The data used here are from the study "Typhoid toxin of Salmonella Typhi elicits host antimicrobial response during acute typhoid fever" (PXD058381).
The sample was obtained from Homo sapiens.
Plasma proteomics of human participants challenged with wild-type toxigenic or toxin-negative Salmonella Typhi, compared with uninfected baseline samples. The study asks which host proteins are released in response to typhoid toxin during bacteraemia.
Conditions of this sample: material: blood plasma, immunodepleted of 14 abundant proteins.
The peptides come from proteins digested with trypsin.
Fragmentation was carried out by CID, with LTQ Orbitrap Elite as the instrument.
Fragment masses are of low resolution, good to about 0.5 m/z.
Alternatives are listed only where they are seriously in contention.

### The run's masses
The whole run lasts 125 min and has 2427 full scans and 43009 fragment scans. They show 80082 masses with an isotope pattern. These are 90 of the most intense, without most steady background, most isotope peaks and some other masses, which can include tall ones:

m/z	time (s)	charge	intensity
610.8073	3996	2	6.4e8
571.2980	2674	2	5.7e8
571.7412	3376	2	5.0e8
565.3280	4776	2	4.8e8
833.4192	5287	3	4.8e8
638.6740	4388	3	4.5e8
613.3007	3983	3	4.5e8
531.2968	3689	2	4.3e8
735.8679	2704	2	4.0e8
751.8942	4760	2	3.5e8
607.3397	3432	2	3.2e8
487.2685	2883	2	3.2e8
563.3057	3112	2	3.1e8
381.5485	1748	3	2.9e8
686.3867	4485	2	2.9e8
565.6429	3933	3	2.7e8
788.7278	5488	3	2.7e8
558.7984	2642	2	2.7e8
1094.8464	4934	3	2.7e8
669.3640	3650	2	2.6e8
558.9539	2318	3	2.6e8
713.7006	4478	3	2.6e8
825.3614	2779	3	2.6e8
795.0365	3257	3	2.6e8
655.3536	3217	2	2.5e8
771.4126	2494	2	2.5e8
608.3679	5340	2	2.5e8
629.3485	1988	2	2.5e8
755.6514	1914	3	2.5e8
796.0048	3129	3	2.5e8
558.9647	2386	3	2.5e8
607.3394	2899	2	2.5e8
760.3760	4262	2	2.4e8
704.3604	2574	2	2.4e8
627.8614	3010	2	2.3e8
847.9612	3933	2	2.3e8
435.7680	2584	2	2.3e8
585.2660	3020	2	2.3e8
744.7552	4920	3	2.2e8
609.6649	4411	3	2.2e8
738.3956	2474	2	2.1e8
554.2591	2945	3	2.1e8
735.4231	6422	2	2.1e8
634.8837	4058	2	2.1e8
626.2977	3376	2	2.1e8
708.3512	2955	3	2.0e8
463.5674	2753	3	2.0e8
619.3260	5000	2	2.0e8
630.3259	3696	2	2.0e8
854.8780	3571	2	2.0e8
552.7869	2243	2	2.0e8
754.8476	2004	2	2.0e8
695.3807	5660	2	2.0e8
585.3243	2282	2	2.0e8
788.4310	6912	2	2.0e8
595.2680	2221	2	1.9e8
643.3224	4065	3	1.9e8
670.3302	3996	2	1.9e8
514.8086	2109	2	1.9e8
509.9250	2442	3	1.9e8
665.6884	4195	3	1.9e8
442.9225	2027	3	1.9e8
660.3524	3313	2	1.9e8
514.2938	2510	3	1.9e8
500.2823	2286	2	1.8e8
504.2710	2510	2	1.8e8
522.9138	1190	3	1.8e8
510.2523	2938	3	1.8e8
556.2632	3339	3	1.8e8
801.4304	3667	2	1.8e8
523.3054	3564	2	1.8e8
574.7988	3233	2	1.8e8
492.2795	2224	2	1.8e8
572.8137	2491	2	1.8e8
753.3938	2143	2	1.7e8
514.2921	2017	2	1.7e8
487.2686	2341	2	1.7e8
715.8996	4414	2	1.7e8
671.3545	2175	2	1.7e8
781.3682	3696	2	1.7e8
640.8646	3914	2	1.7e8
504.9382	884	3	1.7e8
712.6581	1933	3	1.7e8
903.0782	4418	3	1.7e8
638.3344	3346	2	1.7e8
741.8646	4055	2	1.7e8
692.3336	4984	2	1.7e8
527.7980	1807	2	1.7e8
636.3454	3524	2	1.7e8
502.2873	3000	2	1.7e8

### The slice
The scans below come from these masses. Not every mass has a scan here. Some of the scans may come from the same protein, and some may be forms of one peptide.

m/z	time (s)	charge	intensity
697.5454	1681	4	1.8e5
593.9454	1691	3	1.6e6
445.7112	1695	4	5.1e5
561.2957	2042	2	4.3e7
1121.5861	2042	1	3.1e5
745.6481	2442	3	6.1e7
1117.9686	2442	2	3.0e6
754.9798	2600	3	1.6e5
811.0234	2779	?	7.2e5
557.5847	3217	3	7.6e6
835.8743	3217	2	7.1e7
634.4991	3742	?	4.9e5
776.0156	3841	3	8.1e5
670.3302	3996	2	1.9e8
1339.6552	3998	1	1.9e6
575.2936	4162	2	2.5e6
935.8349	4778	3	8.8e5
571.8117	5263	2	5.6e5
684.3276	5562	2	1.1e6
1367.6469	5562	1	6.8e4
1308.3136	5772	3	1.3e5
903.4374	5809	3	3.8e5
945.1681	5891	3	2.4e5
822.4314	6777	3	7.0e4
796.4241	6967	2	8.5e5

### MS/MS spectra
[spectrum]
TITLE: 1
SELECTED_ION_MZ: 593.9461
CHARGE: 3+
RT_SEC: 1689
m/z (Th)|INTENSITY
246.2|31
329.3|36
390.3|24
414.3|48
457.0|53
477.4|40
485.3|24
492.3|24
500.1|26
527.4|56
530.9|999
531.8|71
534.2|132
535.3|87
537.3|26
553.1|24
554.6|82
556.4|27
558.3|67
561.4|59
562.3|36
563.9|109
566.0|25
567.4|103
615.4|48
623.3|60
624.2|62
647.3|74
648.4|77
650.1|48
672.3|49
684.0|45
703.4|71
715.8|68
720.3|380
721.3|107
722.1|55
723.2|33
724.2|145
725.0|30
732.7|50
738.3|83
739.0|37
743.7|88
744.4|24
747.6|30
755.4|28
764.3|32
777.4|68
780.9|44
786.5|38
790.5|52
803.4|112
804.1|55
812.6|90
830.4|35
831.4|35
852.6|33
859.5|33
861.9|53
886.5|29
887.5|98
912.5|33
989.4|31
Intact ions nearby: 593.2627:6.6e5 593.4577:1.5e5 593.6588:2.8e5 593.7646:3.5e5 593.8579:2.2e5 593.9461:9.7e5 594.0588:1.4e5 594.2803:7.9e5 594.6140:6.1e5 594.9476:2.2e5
Interpreted peaks:
530.9 → y9^2
534.2 → y4
567.4 → b9^2
647.3 → y5
672.3 → b11^2
720.3 → b5
721.3 → b5 iso1
738.3 → b12^2
777.4 → b6
803.4 → y6 or b13^2
812.6 → y13^2
887.5 → y7-NH3
Hits:
1) RC[Carbamidomethyl]C[Carbamidomethyl]QDGVTRLPMMR 99%
Source protein: Complement C4-B (C4B, P0C0L5) (or a close relative)

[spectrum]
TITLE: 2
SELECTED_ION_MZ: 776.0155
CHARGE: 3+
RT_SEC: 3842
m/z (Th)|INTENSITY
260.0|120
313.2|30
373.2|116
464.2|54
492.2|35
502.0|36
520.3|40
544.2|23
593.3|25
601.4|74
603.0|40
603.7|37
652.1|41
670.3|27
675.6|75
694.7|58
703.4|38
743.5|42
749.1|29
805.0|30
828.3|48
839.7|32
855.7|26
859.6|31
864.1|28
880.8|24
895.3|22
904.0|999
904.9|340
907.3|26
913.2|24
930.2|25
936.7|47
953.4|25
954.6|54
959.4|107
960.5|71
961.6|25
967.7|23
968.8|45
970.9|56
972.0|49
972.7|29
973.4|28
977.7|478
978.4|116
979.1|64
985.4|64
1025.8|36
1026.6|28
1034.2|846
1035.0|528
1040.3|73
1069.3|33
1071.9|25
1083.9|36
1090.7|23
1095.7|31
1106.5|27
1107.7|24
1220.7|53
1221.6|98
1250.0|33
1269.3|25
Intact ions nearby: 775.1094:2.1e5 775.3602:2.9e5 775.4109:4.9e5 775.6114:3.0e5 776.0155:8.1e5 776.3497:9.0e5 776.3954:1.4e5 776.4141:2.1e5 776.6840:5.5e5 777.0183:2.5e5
Interpreted peaks:
260.0 → b2
373.2 → b3
520.3 → b4
904.0 → y16^2
977.7 → y17^2
1034.2 → y18^2
1090.7 → b19^2
1221.6 → b11-H2O
Hits:
1) C[Carbamidomethyl]VLFPYGGC[Carbamidomethyl]QGN[Deamidated]GNKFYSEK 60%
2) C[Carbamidomethyl]VLFPYGGC[Carbamidomethyl]QGNGN[Deamidated]KFYSEK 25%
The doubt is over which residue is modified.
Source protein: Protein AMBP (AMBP, P02760)

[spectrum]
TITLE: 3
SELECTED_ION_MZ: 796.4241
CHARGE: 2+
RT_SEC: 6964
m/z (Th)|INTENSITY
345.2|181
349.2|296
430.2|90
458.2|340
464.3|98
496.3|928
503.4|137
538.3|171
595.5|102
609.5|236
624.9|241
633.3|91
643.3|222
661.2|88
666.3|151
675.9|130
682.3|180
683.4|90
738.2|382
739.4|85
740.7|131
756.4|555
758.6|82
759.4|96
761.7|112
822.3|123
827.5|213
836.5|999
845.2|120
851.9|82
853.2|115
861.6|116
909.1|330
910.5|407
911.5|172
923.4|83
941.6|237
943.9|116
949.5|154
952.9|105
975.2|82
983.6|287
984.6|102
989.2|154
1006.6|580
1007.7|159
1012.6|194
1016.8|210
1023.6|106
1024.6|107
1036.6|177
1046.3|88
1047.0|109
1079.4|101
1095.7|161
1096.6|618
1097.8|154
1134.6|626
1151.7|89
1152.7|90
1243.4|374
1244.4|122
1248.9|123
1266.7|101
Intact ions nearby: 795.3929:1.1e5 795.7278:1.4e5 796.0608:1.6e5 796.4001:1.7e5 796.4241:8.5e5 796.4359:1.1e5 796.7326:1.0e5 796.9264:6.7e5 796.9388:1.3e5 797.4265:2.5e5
Interpreted peaks:
345.2 → b3
349.2 → y3
430.2 → a4
458.2 → b4
496.3 → y4
609.5 → y5
643.3 → b6
756.4 → b7
836.5 → y7
949.5 → y8
983.6 → b9
984.6 → b9 iso1
1006.6 → y9
1007.7 → y9 iso1
1096.6 → b10
1097.8 → b10 iso1
1134.6 → y10
Hits:
1) [Formyl]-TTNIQGINLLFSSR 85%
Source protein: Complement C4-B (C4B, P0C0L5) (or a close relative)

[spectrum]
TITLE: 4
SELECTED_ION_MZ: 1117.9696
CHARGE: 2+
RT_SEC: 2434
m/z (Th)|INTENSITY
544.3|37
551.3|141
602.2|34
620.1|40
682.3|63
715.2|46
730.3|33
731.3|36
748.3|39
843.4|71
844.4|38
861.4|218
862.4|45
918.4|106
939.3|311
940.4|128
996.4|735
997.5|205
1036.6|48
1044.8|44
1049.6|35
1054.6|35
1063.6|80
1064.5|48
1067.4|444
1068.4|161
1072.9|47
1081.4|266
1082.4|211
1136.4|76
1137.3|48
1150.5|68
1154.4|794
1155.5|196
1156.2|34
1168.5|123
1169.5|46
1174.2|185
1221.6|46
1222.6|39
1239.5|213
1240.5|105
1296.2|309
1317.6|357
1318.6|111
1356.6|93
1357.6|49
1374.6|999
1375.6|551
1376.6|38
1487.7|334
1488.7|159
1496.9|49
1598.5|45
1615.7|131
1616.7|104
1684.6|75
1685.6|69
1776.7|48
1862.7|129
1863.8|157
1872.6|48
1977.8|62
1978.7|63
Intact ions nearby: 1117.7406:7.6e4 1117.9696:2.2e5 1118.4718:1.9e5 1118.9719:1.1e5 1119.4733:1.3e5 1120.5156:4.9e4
Interpreted peaks:
551.3 → y5
602.2 → b5-H2O
620.1 → b5
682.3 → y6
730.3 → b6-H2O
731.3 → b6-NH3
748.3 → b6
843.4 → b7-H2O
861.4 → b7
862.4 → b7 iso1
918.4 → b8
939.3 → y8
940.4 → y8 iso1
996.4 → y9
997.5 → y9 iso1
1063.6 → b9-H2O
1067.4 → y10
1068.4 → y10 iso1
1081.4 → b9
1082.4 → b9 iso1
1136.4 → y11-H2O
1137.3 → y11-H2O iso1
1150.5 → b10-H2O
1154.4 → y11
1155.5 → y11 iso1
1168.5 → b10
1169.5 → b10 iso1
1221.6 → b11-H2O
1239.5 → b11
1240.5 → b11 iso1
1317.6 → y12
1318.6 → y12 iso1
1356.6 → y13-H2O
1374.6 → y13
1375.6 → y13 iso1
1487.7 → y14
1488.7 → y14 iso1
1598.5 → y15-NH3
1615.7 → y15
1616.7 → y15 iso1
1684.6 → b15
1685.6 → b15 iso1
1862.7 → y17
1863.8 → y17 iso1
1872.6 → b17
1977.8 → y18
1978.7 → y18 iso1
Hits:
1) KEDSC[Carbamidomethyl]QLGYSAGPC[Carbamidomethyl]MGMTSR 99%
Source protein: Protein AMBP (AMBP, P02760)

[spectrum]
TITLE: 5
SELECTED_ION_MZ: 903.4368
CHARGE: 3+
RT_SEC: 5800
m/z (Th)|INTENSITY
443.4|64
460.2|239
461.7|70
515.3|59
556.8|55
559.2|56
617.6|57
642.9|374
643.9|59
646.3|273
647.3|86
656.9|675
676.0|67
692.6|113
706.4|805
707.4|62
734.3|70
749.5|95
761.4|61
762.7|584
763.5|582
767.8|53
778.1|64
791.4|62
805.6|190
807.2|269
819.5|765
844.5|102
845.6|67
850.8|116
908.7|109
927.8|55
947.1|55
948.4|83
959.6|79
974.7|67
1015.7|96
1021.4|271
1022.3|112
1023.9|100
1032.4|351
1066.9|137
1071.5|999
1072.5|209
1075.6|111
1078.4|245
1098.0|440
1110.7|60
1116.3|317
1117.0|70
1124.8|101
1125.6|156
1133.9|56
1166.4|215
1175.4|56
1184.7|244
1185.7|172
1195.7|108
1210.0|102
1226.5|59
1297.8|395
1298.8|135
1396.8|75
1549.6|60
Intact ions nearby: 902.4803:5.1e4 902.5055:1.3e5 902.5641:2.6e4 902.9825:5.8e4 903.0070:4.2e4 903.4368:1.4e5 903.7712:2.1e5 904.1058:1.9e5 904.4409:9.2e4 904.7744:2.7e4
Interpreted peaks:
460.2 → y4
515.3 → b4
559.2 → y5
646.3 → y6
647.3 → y6 iso1
656.9 → b11^2
706.4 → b12^2
761.4 → y7
762.7 → b13^2
791.4 → b6
819.5 → b14^2
844.5 → y15^2
959.6 → y17^2
974.7 → b16^2
1021.4 → b8
1022.3 → b8 iso1
1023.9 → y18^2
1032.4 → b17^2
1066.9 → b18-H2O^2 or b18-NH3^2
1071.5 → y9
1072.5 → y9 iso1
1075.6 → b18^2
1078.4 → b9
1098.0 → y19^2
1166.4 → y20^2
1175.4 → b10
1184.7 → y10
1185.7 → y10 iso1
1210.0 → y21^2
1297.8 → y11
1298.8 → y11 iso1
1396.8 → y12
Hits:
1) [Formyl]-YVSHFETEGPHVLLYFDSVPTSR 75%
2) YVS[Formyl]HFETEGPHVLLYFDSVPTSR 10%
The doubt is over which residue is modified.
Source protein: Complement C4-B (C4B, P0C0L5) (or a close relative)

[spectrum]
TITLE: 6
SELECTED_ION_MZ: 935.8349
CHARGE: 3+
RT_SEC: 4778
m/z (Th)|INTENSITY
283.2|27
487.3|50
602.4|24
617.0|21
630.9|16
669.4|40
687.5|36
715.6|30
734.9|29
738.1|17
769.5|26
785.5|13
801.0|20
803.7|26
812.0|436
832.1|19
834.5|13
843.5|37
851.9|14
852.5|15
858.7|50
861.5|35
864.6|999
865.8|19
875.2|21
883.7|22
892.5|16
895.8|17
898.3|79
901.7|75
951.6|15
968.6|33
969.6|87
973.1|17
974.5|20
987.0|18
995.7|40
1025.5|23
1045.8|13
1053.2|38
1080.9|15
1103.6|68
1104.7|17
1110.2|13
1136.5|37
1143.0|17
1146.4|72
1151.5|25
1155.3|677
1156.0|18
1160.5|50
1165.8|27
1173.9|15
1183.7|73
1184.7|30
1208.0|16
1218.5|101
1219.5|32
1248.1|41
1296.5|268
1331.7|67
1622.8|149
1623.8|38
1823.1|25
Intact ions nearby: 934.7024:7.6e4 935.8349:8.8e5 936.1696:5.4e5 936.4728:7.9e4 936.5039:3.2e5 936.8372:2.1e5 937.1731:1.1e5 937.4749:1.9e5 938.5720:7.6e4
Interpreted peaks:
487.3 → y4
602.4 → y5
669.4 → b13^2
715.6 → y6
734.9 → y12^2
812.0 → y14^2
843.5 → y7
861.5 → y15^2
864.6 → y23^3
898.3 → y24^3
968.6 → y17^2
974.5 → y8
1103.6 → y9
1104.7 → y9 iso1
1155.3 → y20^2
1165.8 → b11-H2O
1183.7 → b11
1184.7 → b11 iso1
1218.5 → y10
1219.5 → y10 iso1
1296.5 → y23^2
1331.7 → y11
1622.8 → y14
1623.8 → y14 iso1
Hits:
1) ITPGKPYILTVPGHLDEMQLDIQAR 99%
Source protein: Complement C4-B (C4B, P0C0L5) (or a close relative)

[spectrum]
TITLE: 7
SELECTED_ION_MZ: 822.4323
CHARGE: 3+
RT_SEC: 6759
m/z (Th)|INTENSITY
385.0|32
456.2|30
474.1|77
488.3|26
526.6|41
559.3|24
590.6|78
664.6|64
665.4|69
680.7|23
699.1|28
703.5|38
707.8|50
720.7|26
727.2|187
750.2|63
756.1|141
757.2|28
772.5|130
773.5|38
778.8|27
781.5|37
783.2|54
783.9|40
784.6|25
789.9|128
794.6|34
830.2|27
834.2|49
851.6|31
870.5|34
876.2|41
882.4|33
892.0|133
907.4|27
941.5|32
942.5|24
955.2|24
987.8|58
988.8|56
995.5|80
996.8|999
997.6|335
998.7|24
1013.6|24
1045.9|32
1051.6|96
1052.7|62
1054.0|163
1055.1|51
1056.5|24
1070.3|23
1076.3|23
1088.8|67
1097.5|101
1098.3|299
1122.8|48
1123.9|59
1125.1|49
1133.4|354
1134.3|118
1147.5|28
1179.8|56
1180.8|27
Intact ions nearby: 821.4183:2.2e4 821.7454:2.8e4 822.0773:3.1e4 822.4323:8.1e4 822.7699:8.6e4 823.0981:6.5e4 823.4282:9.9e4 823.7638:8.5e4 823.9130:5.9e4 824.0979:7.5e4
Interpreted peaks:
456.2 → b5-H2O
474.1 → b5
488.3 → y4
559.3 → y5
727.2 → y16^2
772.5 → y8
773.5 → y8 iso1
789.9 → b17-H2O^2
995.5 → b10-H2O
996.8 → y21^2
1013.6 → b10
1051.6 → y11
1052.7 → y11 iso1
1054.0 → y22^2
1097.5 → y23^2
1122.8 → y12
1133.4 → y24^2
Hits:
1) VTASDPLDTLGSEGALS[Dehydrated]PGGVASLLR 80%
Source protein: Complement C4-B (C4B, P0C0L5) (or a close relative), if the peptide is right

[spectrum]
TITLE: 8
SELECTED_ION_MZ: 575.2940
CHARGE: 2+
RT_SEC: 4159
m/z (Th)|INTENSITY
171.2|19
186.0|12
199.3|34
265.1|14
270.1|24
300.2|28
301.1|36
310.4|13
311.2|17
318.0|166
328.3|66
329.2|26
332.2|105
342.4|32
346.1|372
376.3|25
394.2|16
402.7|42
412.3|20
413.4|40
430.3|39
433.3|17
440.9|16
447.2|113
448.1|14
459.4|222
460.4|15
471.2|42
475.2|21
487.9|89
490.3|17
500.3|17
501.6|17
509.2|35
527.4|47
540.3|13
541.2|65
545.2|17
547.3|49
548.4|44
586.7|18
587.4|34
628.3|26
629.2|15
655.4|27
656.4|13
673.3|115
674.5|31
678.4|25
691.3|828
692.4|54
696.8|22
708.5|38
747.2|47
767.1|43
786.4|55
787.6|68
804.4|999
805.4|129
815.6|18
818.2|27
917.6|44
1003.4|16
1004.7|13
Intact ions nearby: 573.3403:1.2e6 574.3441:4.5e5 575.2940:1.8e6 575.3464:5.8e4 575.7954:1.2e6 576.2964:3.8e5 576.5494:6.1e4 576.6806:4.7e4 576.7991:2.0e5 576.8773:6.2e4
Interpreted peaks:
318.0 → a3
332.2 → y3
346.1 → b3
402.7 → y7^2
430.3 → y4-NH3
447.2 → y4
448.1 → y4 iso1
459.4 → y8^2 or b4
487.9 → y9^2
673.3 → y6-H2O
674.5 → y6-H2O iso1
691.3 → y6
692.4 → y6 iso1
786.4 → y7-H2O
804.4 → y7
805.4 → y7 iso1
818.2 → b7
Hits:
1) [Formyl]-FGLLDEDGKK 90%
Source protein: Complement C4-B (C4B, P0C0L5) (or a close relative)

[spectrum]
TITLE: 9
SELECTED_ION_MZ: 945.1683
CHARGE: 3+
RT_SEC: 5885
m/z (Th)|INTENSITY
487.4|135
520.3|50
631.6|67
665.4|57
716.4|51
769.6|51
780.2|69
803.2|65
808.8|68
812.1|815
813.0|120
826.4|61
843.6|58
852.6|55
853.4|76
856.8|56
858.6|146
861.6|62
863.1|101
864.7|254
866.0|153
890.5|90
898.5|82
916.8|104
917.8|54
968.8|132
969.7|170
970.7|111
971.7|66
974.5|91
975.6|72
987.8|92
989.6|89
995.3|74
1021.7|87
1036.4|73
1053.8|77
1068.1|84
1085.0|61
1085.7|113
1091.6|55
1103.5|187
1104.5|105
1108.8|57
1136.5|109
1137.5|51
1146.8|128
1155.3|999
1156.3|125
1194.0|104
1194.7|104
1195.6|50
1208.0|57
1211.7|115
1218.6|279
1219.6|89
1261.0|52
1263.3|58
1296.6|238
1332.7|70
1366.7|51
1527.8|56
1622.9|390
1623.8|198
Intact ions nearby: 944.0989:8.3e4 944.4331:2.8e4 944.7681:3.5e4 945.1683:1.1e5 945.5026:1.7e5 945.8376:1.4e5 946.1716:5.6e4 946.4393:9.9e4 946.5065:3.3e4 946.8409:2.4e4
Interpreted peaks:
487.4 → y4
812.1 → y14^2
861.6 → y15^2
864.7 → y23^3
866.0 → b16^2
898.5 → b8
968.8 → y17^2
974.5 → y8
975.6 → y8 iso1
1103.5 → y9
1104.5 → y9 iso1
1155.3 → y20^2
1194.7 → b11-NH3
1195.6 → b11-NH3 iso1
1211.7 → b11
1218.6 → y10
1219.6 → y10 iso1
1296.6 → y23^2
1622.9 → y14
1623.8 → y14 iso1
Hits:
1) [Formyl]-ITPGKPYILTVPGHLDEMQLDIQAR 30%
Source protein: Complement C4-B (C4B, P0C0L5) (or a close relative), if the peptide is right

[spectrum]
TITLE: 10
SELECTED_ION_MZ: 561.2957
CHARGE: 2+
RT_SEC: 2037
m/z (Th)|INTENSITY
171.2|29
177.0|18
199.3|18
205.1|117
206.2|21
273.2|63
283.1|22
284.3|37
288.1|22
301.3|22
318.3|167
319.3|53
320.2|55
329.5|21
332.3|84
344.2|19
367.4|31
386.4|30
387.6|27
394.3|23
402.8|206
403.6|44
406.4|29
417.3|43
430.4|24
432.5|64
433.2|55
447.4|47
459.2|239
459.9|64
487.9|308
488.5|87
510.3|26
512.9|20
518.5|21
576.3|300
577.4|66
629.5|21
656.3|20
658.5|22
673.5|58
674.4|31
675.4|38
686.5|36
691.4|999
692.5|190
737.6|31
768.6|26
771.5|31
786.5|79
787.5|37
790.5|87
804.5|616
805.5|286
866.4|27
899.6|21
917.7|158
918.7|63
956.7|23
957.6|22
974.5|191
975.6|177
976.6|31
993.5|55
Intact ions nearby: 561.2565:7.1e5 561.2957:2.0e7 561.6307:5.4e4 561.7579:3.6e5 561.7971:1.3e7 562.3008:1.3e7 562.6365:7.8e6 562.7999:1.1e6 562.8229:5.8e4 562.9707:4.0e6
Against scan 8, this peptide measures about 28.00 Da lighter. The peaks in common include that scan's y3, y4, y6, y7, y7^2 and y9^2. Shifted by that mass: scan 8's b3 to 318.3, b7 to 790.5.
Interpreted peaks:
205.1 → b2
318.3 → b3
332.3 → y3
402.8 → y7^2
447.4 → y4
459.2 → y8^2
487.9 → y9^2
576.3 → y5
577.4 → y5 iso1
673.5 → y6-H2O
675.4 → b6
691.4 → y6
692.5 → y6 iso1
786.5 → y7-H2O
790.5 → b7
804.5 → y7
805.5 → y7 iso1
899.6 → y8-H2O
917.7 → y8
918.7 → y8 iso1
956.7 → y9-H2O
974.5 → y9
975.6 → b9
976.6 → b9 iso1
Hits:
1) FGLLDEDGKK 99%
Source protein: Complement C4-B (C4B, P0C0L5) (or a close relative)

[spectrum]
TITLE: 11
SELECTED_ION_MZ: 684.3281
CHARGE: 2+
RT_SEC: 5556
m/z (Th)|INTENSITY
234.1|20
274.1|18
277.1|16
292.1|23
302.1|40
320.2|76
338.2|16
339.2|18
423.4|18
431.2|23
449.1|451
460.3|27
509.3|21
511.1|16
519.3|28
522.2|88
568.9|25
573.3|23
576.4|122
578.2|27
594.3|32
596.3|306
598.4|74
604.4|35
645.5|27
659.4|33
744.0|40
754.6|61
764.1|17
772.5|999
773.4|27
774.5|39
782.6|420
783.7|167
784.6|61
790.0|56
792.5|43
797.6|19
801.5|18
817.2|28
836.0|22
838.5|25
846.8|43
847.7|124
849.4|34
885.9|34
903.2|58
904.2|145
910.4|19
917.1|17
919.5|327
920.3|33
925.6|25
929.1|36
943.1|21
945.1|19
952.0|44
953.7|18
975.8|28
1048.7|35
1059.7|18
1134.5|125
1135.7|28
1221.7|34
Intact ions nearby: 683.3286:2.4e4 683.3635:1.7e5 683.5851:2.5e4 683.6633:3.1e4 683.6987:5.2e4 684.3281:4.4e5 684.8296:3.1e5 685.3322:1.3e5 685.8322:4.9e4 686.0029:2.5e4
Interpreted peaks:
302.1 → b3-H2O
320.2 → b3
431.2 → b4-H2O
449.1 → b4
460.3 → y9^2
519.3 → y5
576.4 → y6
596.3 → b5
598.4 → y11^2
754.6 → y8-H2O
772.5 → y8
773.4 → y8 iso1
774.5 → b7-H2O
792.5 → b7
849.4 → b8
919.5 → y9
1048.7 → y10
1134.5 → b11
1221.7 → b12
Hits:
1) [Formyl]-GSFEFPVGDAVSK 85%
Source protein: Complement C4-B (C4B, P0C0L5) (or a close relative)

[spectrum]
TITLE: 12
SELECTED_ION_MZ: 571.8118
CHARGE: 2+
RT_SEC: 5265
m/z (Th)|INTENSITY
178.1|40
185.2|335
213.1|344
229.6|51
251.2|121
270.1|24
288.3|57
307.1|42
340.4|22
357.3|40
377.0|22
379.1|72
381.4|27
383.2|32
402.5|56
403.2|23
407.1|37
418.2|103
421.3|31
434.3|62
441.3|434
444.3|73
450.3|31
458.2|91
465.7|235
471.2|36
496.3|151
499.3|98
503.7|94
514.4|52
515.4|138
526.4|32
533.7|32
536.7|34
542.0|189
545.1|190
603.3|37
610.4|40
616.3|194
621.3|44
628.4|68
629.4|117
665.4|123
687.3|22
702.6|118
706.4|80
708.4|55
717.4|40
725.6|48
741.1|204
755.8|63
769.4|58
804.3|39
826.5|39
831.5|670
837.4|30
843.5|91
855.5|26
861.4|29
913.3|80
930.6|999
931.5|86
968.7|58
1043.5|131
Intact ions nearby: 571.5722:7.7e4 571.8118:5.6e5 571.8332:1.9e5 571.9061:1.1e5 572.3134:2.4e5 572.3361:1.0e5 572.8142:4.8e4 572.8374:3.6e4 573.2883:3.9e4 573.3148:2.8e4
Interpreted peaks:
185.2 → b2
288.3 → y2
383.2 → b4-H2O
496.3 → b5-H2O
499.3 → y9-H2O^2
514.4 → b5
515.4 → y4
628.4 → b6
629.4 → y5
826.5 → y7-NH3
837.4 → b8-H2O
843.5 → y7
855.5 → b8
968.7 → b9
Hits:
1) [Formyl]-VGDTLNLNLR 80%
Source protein: Complement C4-B (C4B, P0C0L5) (or a close relative), if the peptide is right

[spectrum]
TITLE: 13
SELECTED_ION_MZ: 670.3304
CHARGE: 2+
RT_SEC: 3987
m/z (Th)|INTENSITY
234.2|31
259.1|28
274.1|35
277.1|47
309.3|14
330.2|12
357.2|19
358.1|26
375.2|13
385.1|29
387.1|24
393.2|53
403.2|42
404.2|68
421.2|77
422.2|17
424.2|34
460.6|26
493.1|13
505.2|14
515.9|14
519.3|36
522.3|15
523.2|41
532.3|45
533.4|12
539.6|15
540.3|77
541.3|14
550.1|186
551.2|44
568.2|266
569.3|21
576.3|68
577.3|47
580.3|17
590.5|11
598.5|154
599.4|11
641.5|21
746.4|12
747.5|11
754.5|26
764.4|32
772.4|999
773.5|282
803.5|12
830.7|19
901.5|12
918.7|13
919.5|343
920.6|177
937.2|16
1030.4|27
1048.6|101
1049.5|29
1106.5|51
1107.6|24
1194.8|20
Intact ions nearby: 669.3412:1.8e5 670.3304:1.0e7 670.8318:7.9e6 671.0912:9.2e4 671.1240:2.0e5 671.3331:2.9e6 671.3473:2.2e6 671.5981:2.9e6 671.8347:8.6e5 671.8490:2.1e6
Against scan 11, this peptide measures about 28.00 Da lighter. Recurring here: scan 11's y5, y6, y8, y9, y10 and y11^2. Shifted by that mass: scan 11's b4 to 421.2, b5 to 568.2, b7 to 764.4, b11 to 1106.5.
Interpreted peaks:
234.2 → y2
274.1 → b3-H2O
393.2 → a4
403.2 → b4-H2O
404.2 → y4
421.2 → b4
422.2 → b4 iso1
519.3 → y5
540.3 → a5
550.1 → b5-H2O
568.2 → b5
569.3 → b5 iso1
576.3 → y6
598.5 → y11^2
754.5 → y8-H2O
764.4 → b7
772.4 → y8
773.5 → y8 iso1
919.5 → y9
920.6 → y9 iso1
1048.6 → y10
1049.5 → y10 iso1
1106.5 → b11
1107.6 → b11 iso1
Hits:
1) GSFEFPVGDAVSK 99%
Source protein: Complement C4-B (C4B, P0C0L5) (or a close relative)

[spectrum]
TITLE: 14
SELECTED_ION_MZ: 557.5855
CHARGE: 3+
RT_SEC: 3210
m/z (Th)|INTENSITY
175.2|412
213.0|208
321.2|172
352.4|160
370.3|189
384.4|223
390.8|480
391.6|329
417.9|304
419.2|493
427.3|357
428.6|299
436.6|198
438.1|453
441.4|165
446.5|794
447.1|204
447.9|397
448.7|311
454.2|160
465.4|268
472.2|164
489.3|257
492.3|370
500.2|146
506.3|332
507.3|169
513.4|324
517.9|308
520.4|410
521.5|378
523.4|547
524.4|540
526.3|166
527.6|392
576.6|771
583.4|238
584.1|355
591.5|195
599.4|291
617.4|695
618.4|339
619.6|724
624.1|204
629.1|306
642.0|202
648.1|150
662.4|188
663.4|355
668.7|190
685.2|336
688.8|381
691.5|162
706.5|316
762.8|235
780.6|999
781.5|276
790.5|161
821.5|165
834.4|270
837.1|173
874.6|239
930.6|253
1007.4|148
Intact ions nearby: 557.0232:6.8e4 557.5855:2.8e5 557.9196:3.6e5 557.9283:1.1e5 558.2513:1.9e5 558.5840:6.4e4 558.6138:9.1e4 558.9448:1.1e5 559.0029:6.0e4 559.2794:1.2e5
Interpreted peaks:
417.9 → y8^2
419.2 → b7^2
446.5 → y9^2
447.9 → b8^2
489.3 → y5
520.4 → b4
527.6 → y10^2 or b9^2
576.6 → y11^2
599.4 → b5-H2O or y6-H2O
617.4 → y6 or b5
706.5 → y13^2
762.8 → b14^2
780.6 → b6
781.5 → b6 iso1
834.4 → y8
Hits:
1) C[Carbamidomethyl]VLFPYGGC[Carbamidomethyl]QGNGNK 90%
Source protein: Protein AMBP (AMBP, P02760)

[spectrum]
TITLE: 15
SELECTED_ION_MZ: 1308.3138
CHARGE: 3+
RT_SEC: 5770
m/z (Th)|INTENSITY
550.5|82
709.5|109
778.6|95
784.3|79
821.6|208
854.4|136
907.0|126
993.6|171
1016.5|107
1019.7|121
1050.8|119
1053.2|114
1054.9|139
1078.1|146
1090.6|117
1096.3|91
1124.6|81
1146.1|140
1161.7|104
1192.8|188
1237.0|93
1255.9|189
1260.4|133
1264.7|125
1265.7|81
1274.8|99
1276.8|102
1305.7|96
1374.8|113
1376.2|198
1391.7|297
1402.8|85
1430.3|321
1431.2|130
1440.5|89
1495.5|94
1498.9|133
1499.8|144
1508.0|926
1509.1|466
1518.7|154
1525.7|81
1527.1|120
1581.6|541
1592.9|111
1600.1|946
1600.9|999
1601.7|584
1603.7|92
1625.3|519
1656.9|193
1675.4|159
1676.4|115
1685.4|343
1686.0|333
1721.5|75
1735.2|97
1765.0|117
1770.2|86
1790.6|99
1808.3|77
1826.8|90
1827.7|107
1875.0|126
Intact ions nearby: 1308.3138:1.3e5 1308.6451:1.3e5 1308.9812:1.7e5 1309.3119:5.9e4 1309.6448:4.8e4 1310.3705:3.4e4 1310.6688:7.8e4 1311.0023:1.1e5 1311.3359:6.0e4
Interpreted peaks:
709.5 → y6
821.6 → b9
1192.8 → y10
1255.9 → y22^2
1430.3 → b27^2
1600.1 → y28^2
1656.9 → y29^2
1685.4 → y30^2
1735.2 → y31^2
Hits:
1) VVAQGVGIPEDSIFTM[Oxidation]ADRGEC[Carbamidomethyl]VPGEQEPEPILIPR[Deamidated] 20%
2) VVAQGVGIPEDSIFTM[Oxidation]ADRGEC[Carbamidomethyl]VPGEQ[Deamidated]EPEPILIPR 20%
3) VVAQGVGIPEDSIFTMADRGEC[Carbamidomethyl]VP[Oxidation]GEQ[Deamidated]EPEPILIPR 5%
The doubt is over which residue is modified.
Source protein: Protein AMBP (AMBP, P02760), if the peptide is right

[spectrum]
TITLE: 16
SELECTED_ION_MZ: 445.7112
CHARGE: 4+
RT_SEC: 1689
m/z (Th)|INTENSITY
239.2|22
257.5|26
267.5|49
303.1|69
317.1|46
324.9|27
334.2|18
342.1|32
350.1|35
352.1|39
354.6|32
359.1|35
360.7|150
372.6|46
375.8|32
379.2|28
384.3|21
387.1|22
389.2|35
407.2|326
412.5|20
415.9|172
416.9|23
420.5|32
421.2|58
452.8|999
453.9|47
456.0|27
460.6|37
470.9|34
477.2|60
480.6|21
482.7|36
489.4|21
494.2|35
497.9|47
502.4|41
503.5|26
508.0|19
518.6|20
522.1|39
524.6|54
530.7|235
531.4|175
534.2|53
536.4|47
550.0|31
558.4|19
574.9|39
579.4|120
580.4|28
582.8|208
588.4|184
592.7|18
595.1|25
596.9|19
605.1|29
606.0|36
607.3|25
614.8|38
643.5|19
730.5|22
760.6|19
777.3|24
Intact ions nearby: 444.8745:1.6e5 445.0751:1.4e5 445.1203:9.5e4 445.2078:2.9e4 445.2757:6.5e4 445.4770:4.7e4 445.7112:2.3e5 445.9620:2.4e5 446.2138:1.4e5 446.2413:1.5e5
Same neutral mass as scan 1, at another charge and at about the same time. Shared peaks include scan 1's b6, y4 and y9^2.
Interpreted peaks:
317.1 → b2
360.7 → b5^2
452.8 → y7^2
477.2 → b3
530.7 → y9^2
534.2 → y4
579.4 → y10-H2O^2
588.4 → y10^2
605.1 → b4
777.3 → b6
Hits:
1) RC[Carbamidomethyl]C[Carbamidomethyl]QDGVTRLPMMR 99%
Source protein: Complement C4-B (C4B, P0C0L5) (or a close relative)

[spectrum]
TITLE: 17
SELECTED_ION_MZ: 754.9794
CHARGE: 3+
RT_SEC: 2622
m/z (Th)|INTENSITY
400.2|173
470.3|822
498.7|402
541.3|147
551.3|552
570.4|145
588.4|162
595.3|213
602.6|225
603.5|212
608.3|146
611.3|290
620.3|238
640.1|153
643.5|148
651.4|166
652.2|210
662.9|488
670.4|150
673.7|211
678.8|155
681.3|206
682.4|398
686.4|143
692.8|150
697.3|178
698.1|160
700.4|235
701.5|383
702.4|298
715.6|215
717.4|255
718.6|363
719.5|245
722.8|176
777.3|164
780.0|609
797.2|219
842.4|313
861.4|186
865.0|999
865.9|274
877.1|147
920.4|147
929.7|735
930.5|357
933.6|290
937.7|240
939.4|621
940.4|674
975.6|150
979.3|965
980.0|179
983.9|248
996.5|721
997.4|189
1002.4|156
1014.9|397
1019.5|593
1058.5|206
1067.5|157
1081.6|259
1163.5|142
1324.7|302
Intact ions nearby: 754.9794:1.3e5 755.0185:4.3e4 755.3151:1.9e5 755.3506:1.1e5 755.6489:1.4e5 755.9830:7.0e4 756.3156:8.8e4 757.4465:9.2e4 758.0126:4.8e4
Relative to scan 4, this peptide measures about 27.99 Da heavier. Shared peaks include scan 4's b5, b7, b9, y5, y6, y8, y9 and y10.
Interpreted peaks:
470.3 → y8^2
498.7 → y9^2
541.3 → b9^2
551.3 → y5
620.3 → b5
662.9 → b12^2
682.4 → y6
842.4 → y7
861.4 → b7
939.4 → y8
996.5 → y9
997.4 → y9 iso1
1067.5 → y10
1081.6 → b9
1324.7 → b12
Hits:
1) KEDSC[Carbamidomethyl]QLGYS[Formyl]AGPC[Carbamidomethyl]MGMTSR 80%
2) [Formyl]-KEDSC[Carbamidomethyl]QLGYSAGPC[Carbamidomethyl]MGMTSR 10%
The doubt is over which residue is modified.
Source protein: Protein AMBP (AMBP, P02760)

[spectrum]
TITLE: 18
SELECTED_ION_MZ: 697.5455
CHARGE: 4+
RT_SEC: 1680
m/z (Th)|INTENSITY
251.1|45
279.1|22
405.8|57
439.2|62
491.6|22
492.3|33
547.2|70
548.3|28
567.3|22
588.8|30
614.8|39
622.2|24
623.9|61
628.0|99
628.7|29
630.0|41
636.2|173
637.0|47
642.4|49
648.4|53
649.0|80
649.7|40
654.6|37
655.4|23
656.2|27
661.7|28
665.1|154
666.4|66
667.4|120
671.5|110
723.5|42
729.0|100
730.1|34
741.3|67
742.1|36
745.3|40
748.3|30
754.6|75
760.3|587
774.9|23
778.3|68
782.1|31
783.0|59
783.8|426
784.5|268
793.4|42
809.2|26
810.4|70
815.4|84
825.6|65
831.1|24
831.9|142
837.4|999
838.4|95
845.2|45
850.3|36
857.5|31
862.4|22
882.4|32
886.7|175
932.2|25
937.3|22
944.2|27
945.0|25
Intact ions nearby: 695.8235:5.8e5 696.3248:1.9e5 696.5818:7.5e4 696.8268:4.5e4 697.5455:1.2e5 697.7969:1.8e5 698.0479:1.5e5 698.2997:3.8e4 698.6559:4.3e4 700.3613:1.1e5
Interpreted peaks:
251.1 → a2
279.1 → b2
439.2 → b3
567.3 → b5
636.2 → y12^2
671.5 → y13^2
723.5 → y7
729.0 → y14^2
760.3 → y21^3
783.8 → y22^3
784.5 → y15-H2O^2
810.4 → y8
837.4 → y23^3
845.2 → b7
857.5 → y16^2
Hits:
1) MFC[Carbamidomethyl]AGYDTKQEDAC[Carbamidomethyl]QGDSGGPHVTR 99%
Source protein: Coagulation factor X (F10, P00742)

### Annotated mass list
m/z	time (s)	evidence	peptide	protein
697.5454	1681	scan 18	MFC[Carbamidomethyl]AGYDTKQEDAC[Carbamidomethyl]QGDSGGPHVTR	F10
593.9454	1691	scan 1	RC[Carbamidomethyl]C[Carbamidomethyl]QDGVTRLPMMR	C4B (or a close relative)
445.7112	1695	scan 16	RC[Carbamidomethyl]C[Carbamidomethyl]QDGVTRLPMMR	C4B (or a close relative)
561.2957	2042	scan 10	FGLLDEDGKK	C4B (or a close relative)
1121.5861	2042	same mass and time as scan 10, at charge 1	FGLLDEDGKK	C4B (or a close relative)
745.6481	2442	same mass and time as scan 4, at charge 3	KEDSC[Carbamidomethyl]QLGYSAGPC[Carbamidomethyl]MGMTSR	AMBP
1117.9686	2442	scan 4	KEDSC[Carbamidomethyl]QLGYSAGPC[Carbamidomethyl]MGMTSR	AMBP
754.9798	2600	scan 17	KEDSC[Carbamidomethyl]QLGYS[Formyl]AGPC[Carbamidomethyl]MGMTSR (site uncertain)	AMBP
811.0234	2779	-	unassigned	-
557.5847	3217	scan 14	C[Carbamidomethyl]VLFPYGGC[Carbamidomethyl]QGNGNK	AMBP
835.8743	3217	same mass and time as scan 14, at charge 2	C[Carbamidomethyl]VLFPYGGC[Carbamidomethyl]QGNGNK	AMBP
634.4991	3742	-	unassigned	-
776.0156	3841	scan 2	C[Carbamidomethyl]VLFPYGGC[Carbamidomethyl]QGN[Deamidated]GNKFYSEK (site uncertain)	AMBP
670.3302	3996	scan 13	GSFEFPVGDAVSK	C4B (or a close relative)
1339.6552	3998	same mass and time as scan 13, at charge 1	GSFEFPVGDAVSK	C4B (or a close relative)
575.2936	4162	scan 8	[Formyl]-FGLLDEDGKK	C4B (or a close relative)
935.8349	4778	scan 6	ITPGKPYILTVPGHLDEMQLDIQAR	C4B (or a close relative)
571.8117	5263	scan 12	[Formyl]-VGDTLNLNLR (uncertain)	C4B (or a close relative), if the peptide is right
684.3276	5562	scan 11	[Formyl]-GSFEFPVGDAVSK	C4B (or a close relative)
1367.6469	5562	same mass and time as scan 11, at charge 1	[Formyl]-GSFEFPVGDAVSK	C4B (or a close relative)
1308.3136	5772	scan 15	VVAQGVGIPEDSIFTM[Oxidation]ADRGEC[Carbamidomethyl]VPGEQEPEPILIPR[Deamidated] (only a guess)	AMBP, if the peptide is right
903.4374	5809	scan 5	[Formyl]-YVSHFETEGPHVLLYFDSVPTSR (site uncertain)	C4B (or a close relative)
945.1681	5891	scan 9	[Formyl]-ITPGKPYILTVPGHLDEMQLDIQAR (only a guess)	C4B (or a close relative), if the peptide is right
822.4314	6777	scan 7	VTASDPLDTLGSEGALS[Dehydrated]PGGVASLLR (uncertain)	C4B (or a close relative), if the peptide is right
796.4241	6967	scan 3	[Formyl]-TTNIQGINLLFSSR	C4B (or a close relative)

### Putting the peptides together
- Scans 1, 3, 5, 6, 8, 10, 11, 13 and 16: 6 peptides of Complement C4-B (C4B, P0C0L5). These scans cover residues 124-137, 245-269, 284-293, 701-714, 917-929 and 1511-1533 of its 1744 residues. Each could also come from a close relative. Scans 7, 9 and 12 may belong here too.
- Scans 2, 4, 14 and 17: 3 peptides of Protein AMBP (AMBP, P02760). These scans cover residues 227-246 and 312-331 of its 352 residues. Scan 15 may belong here too.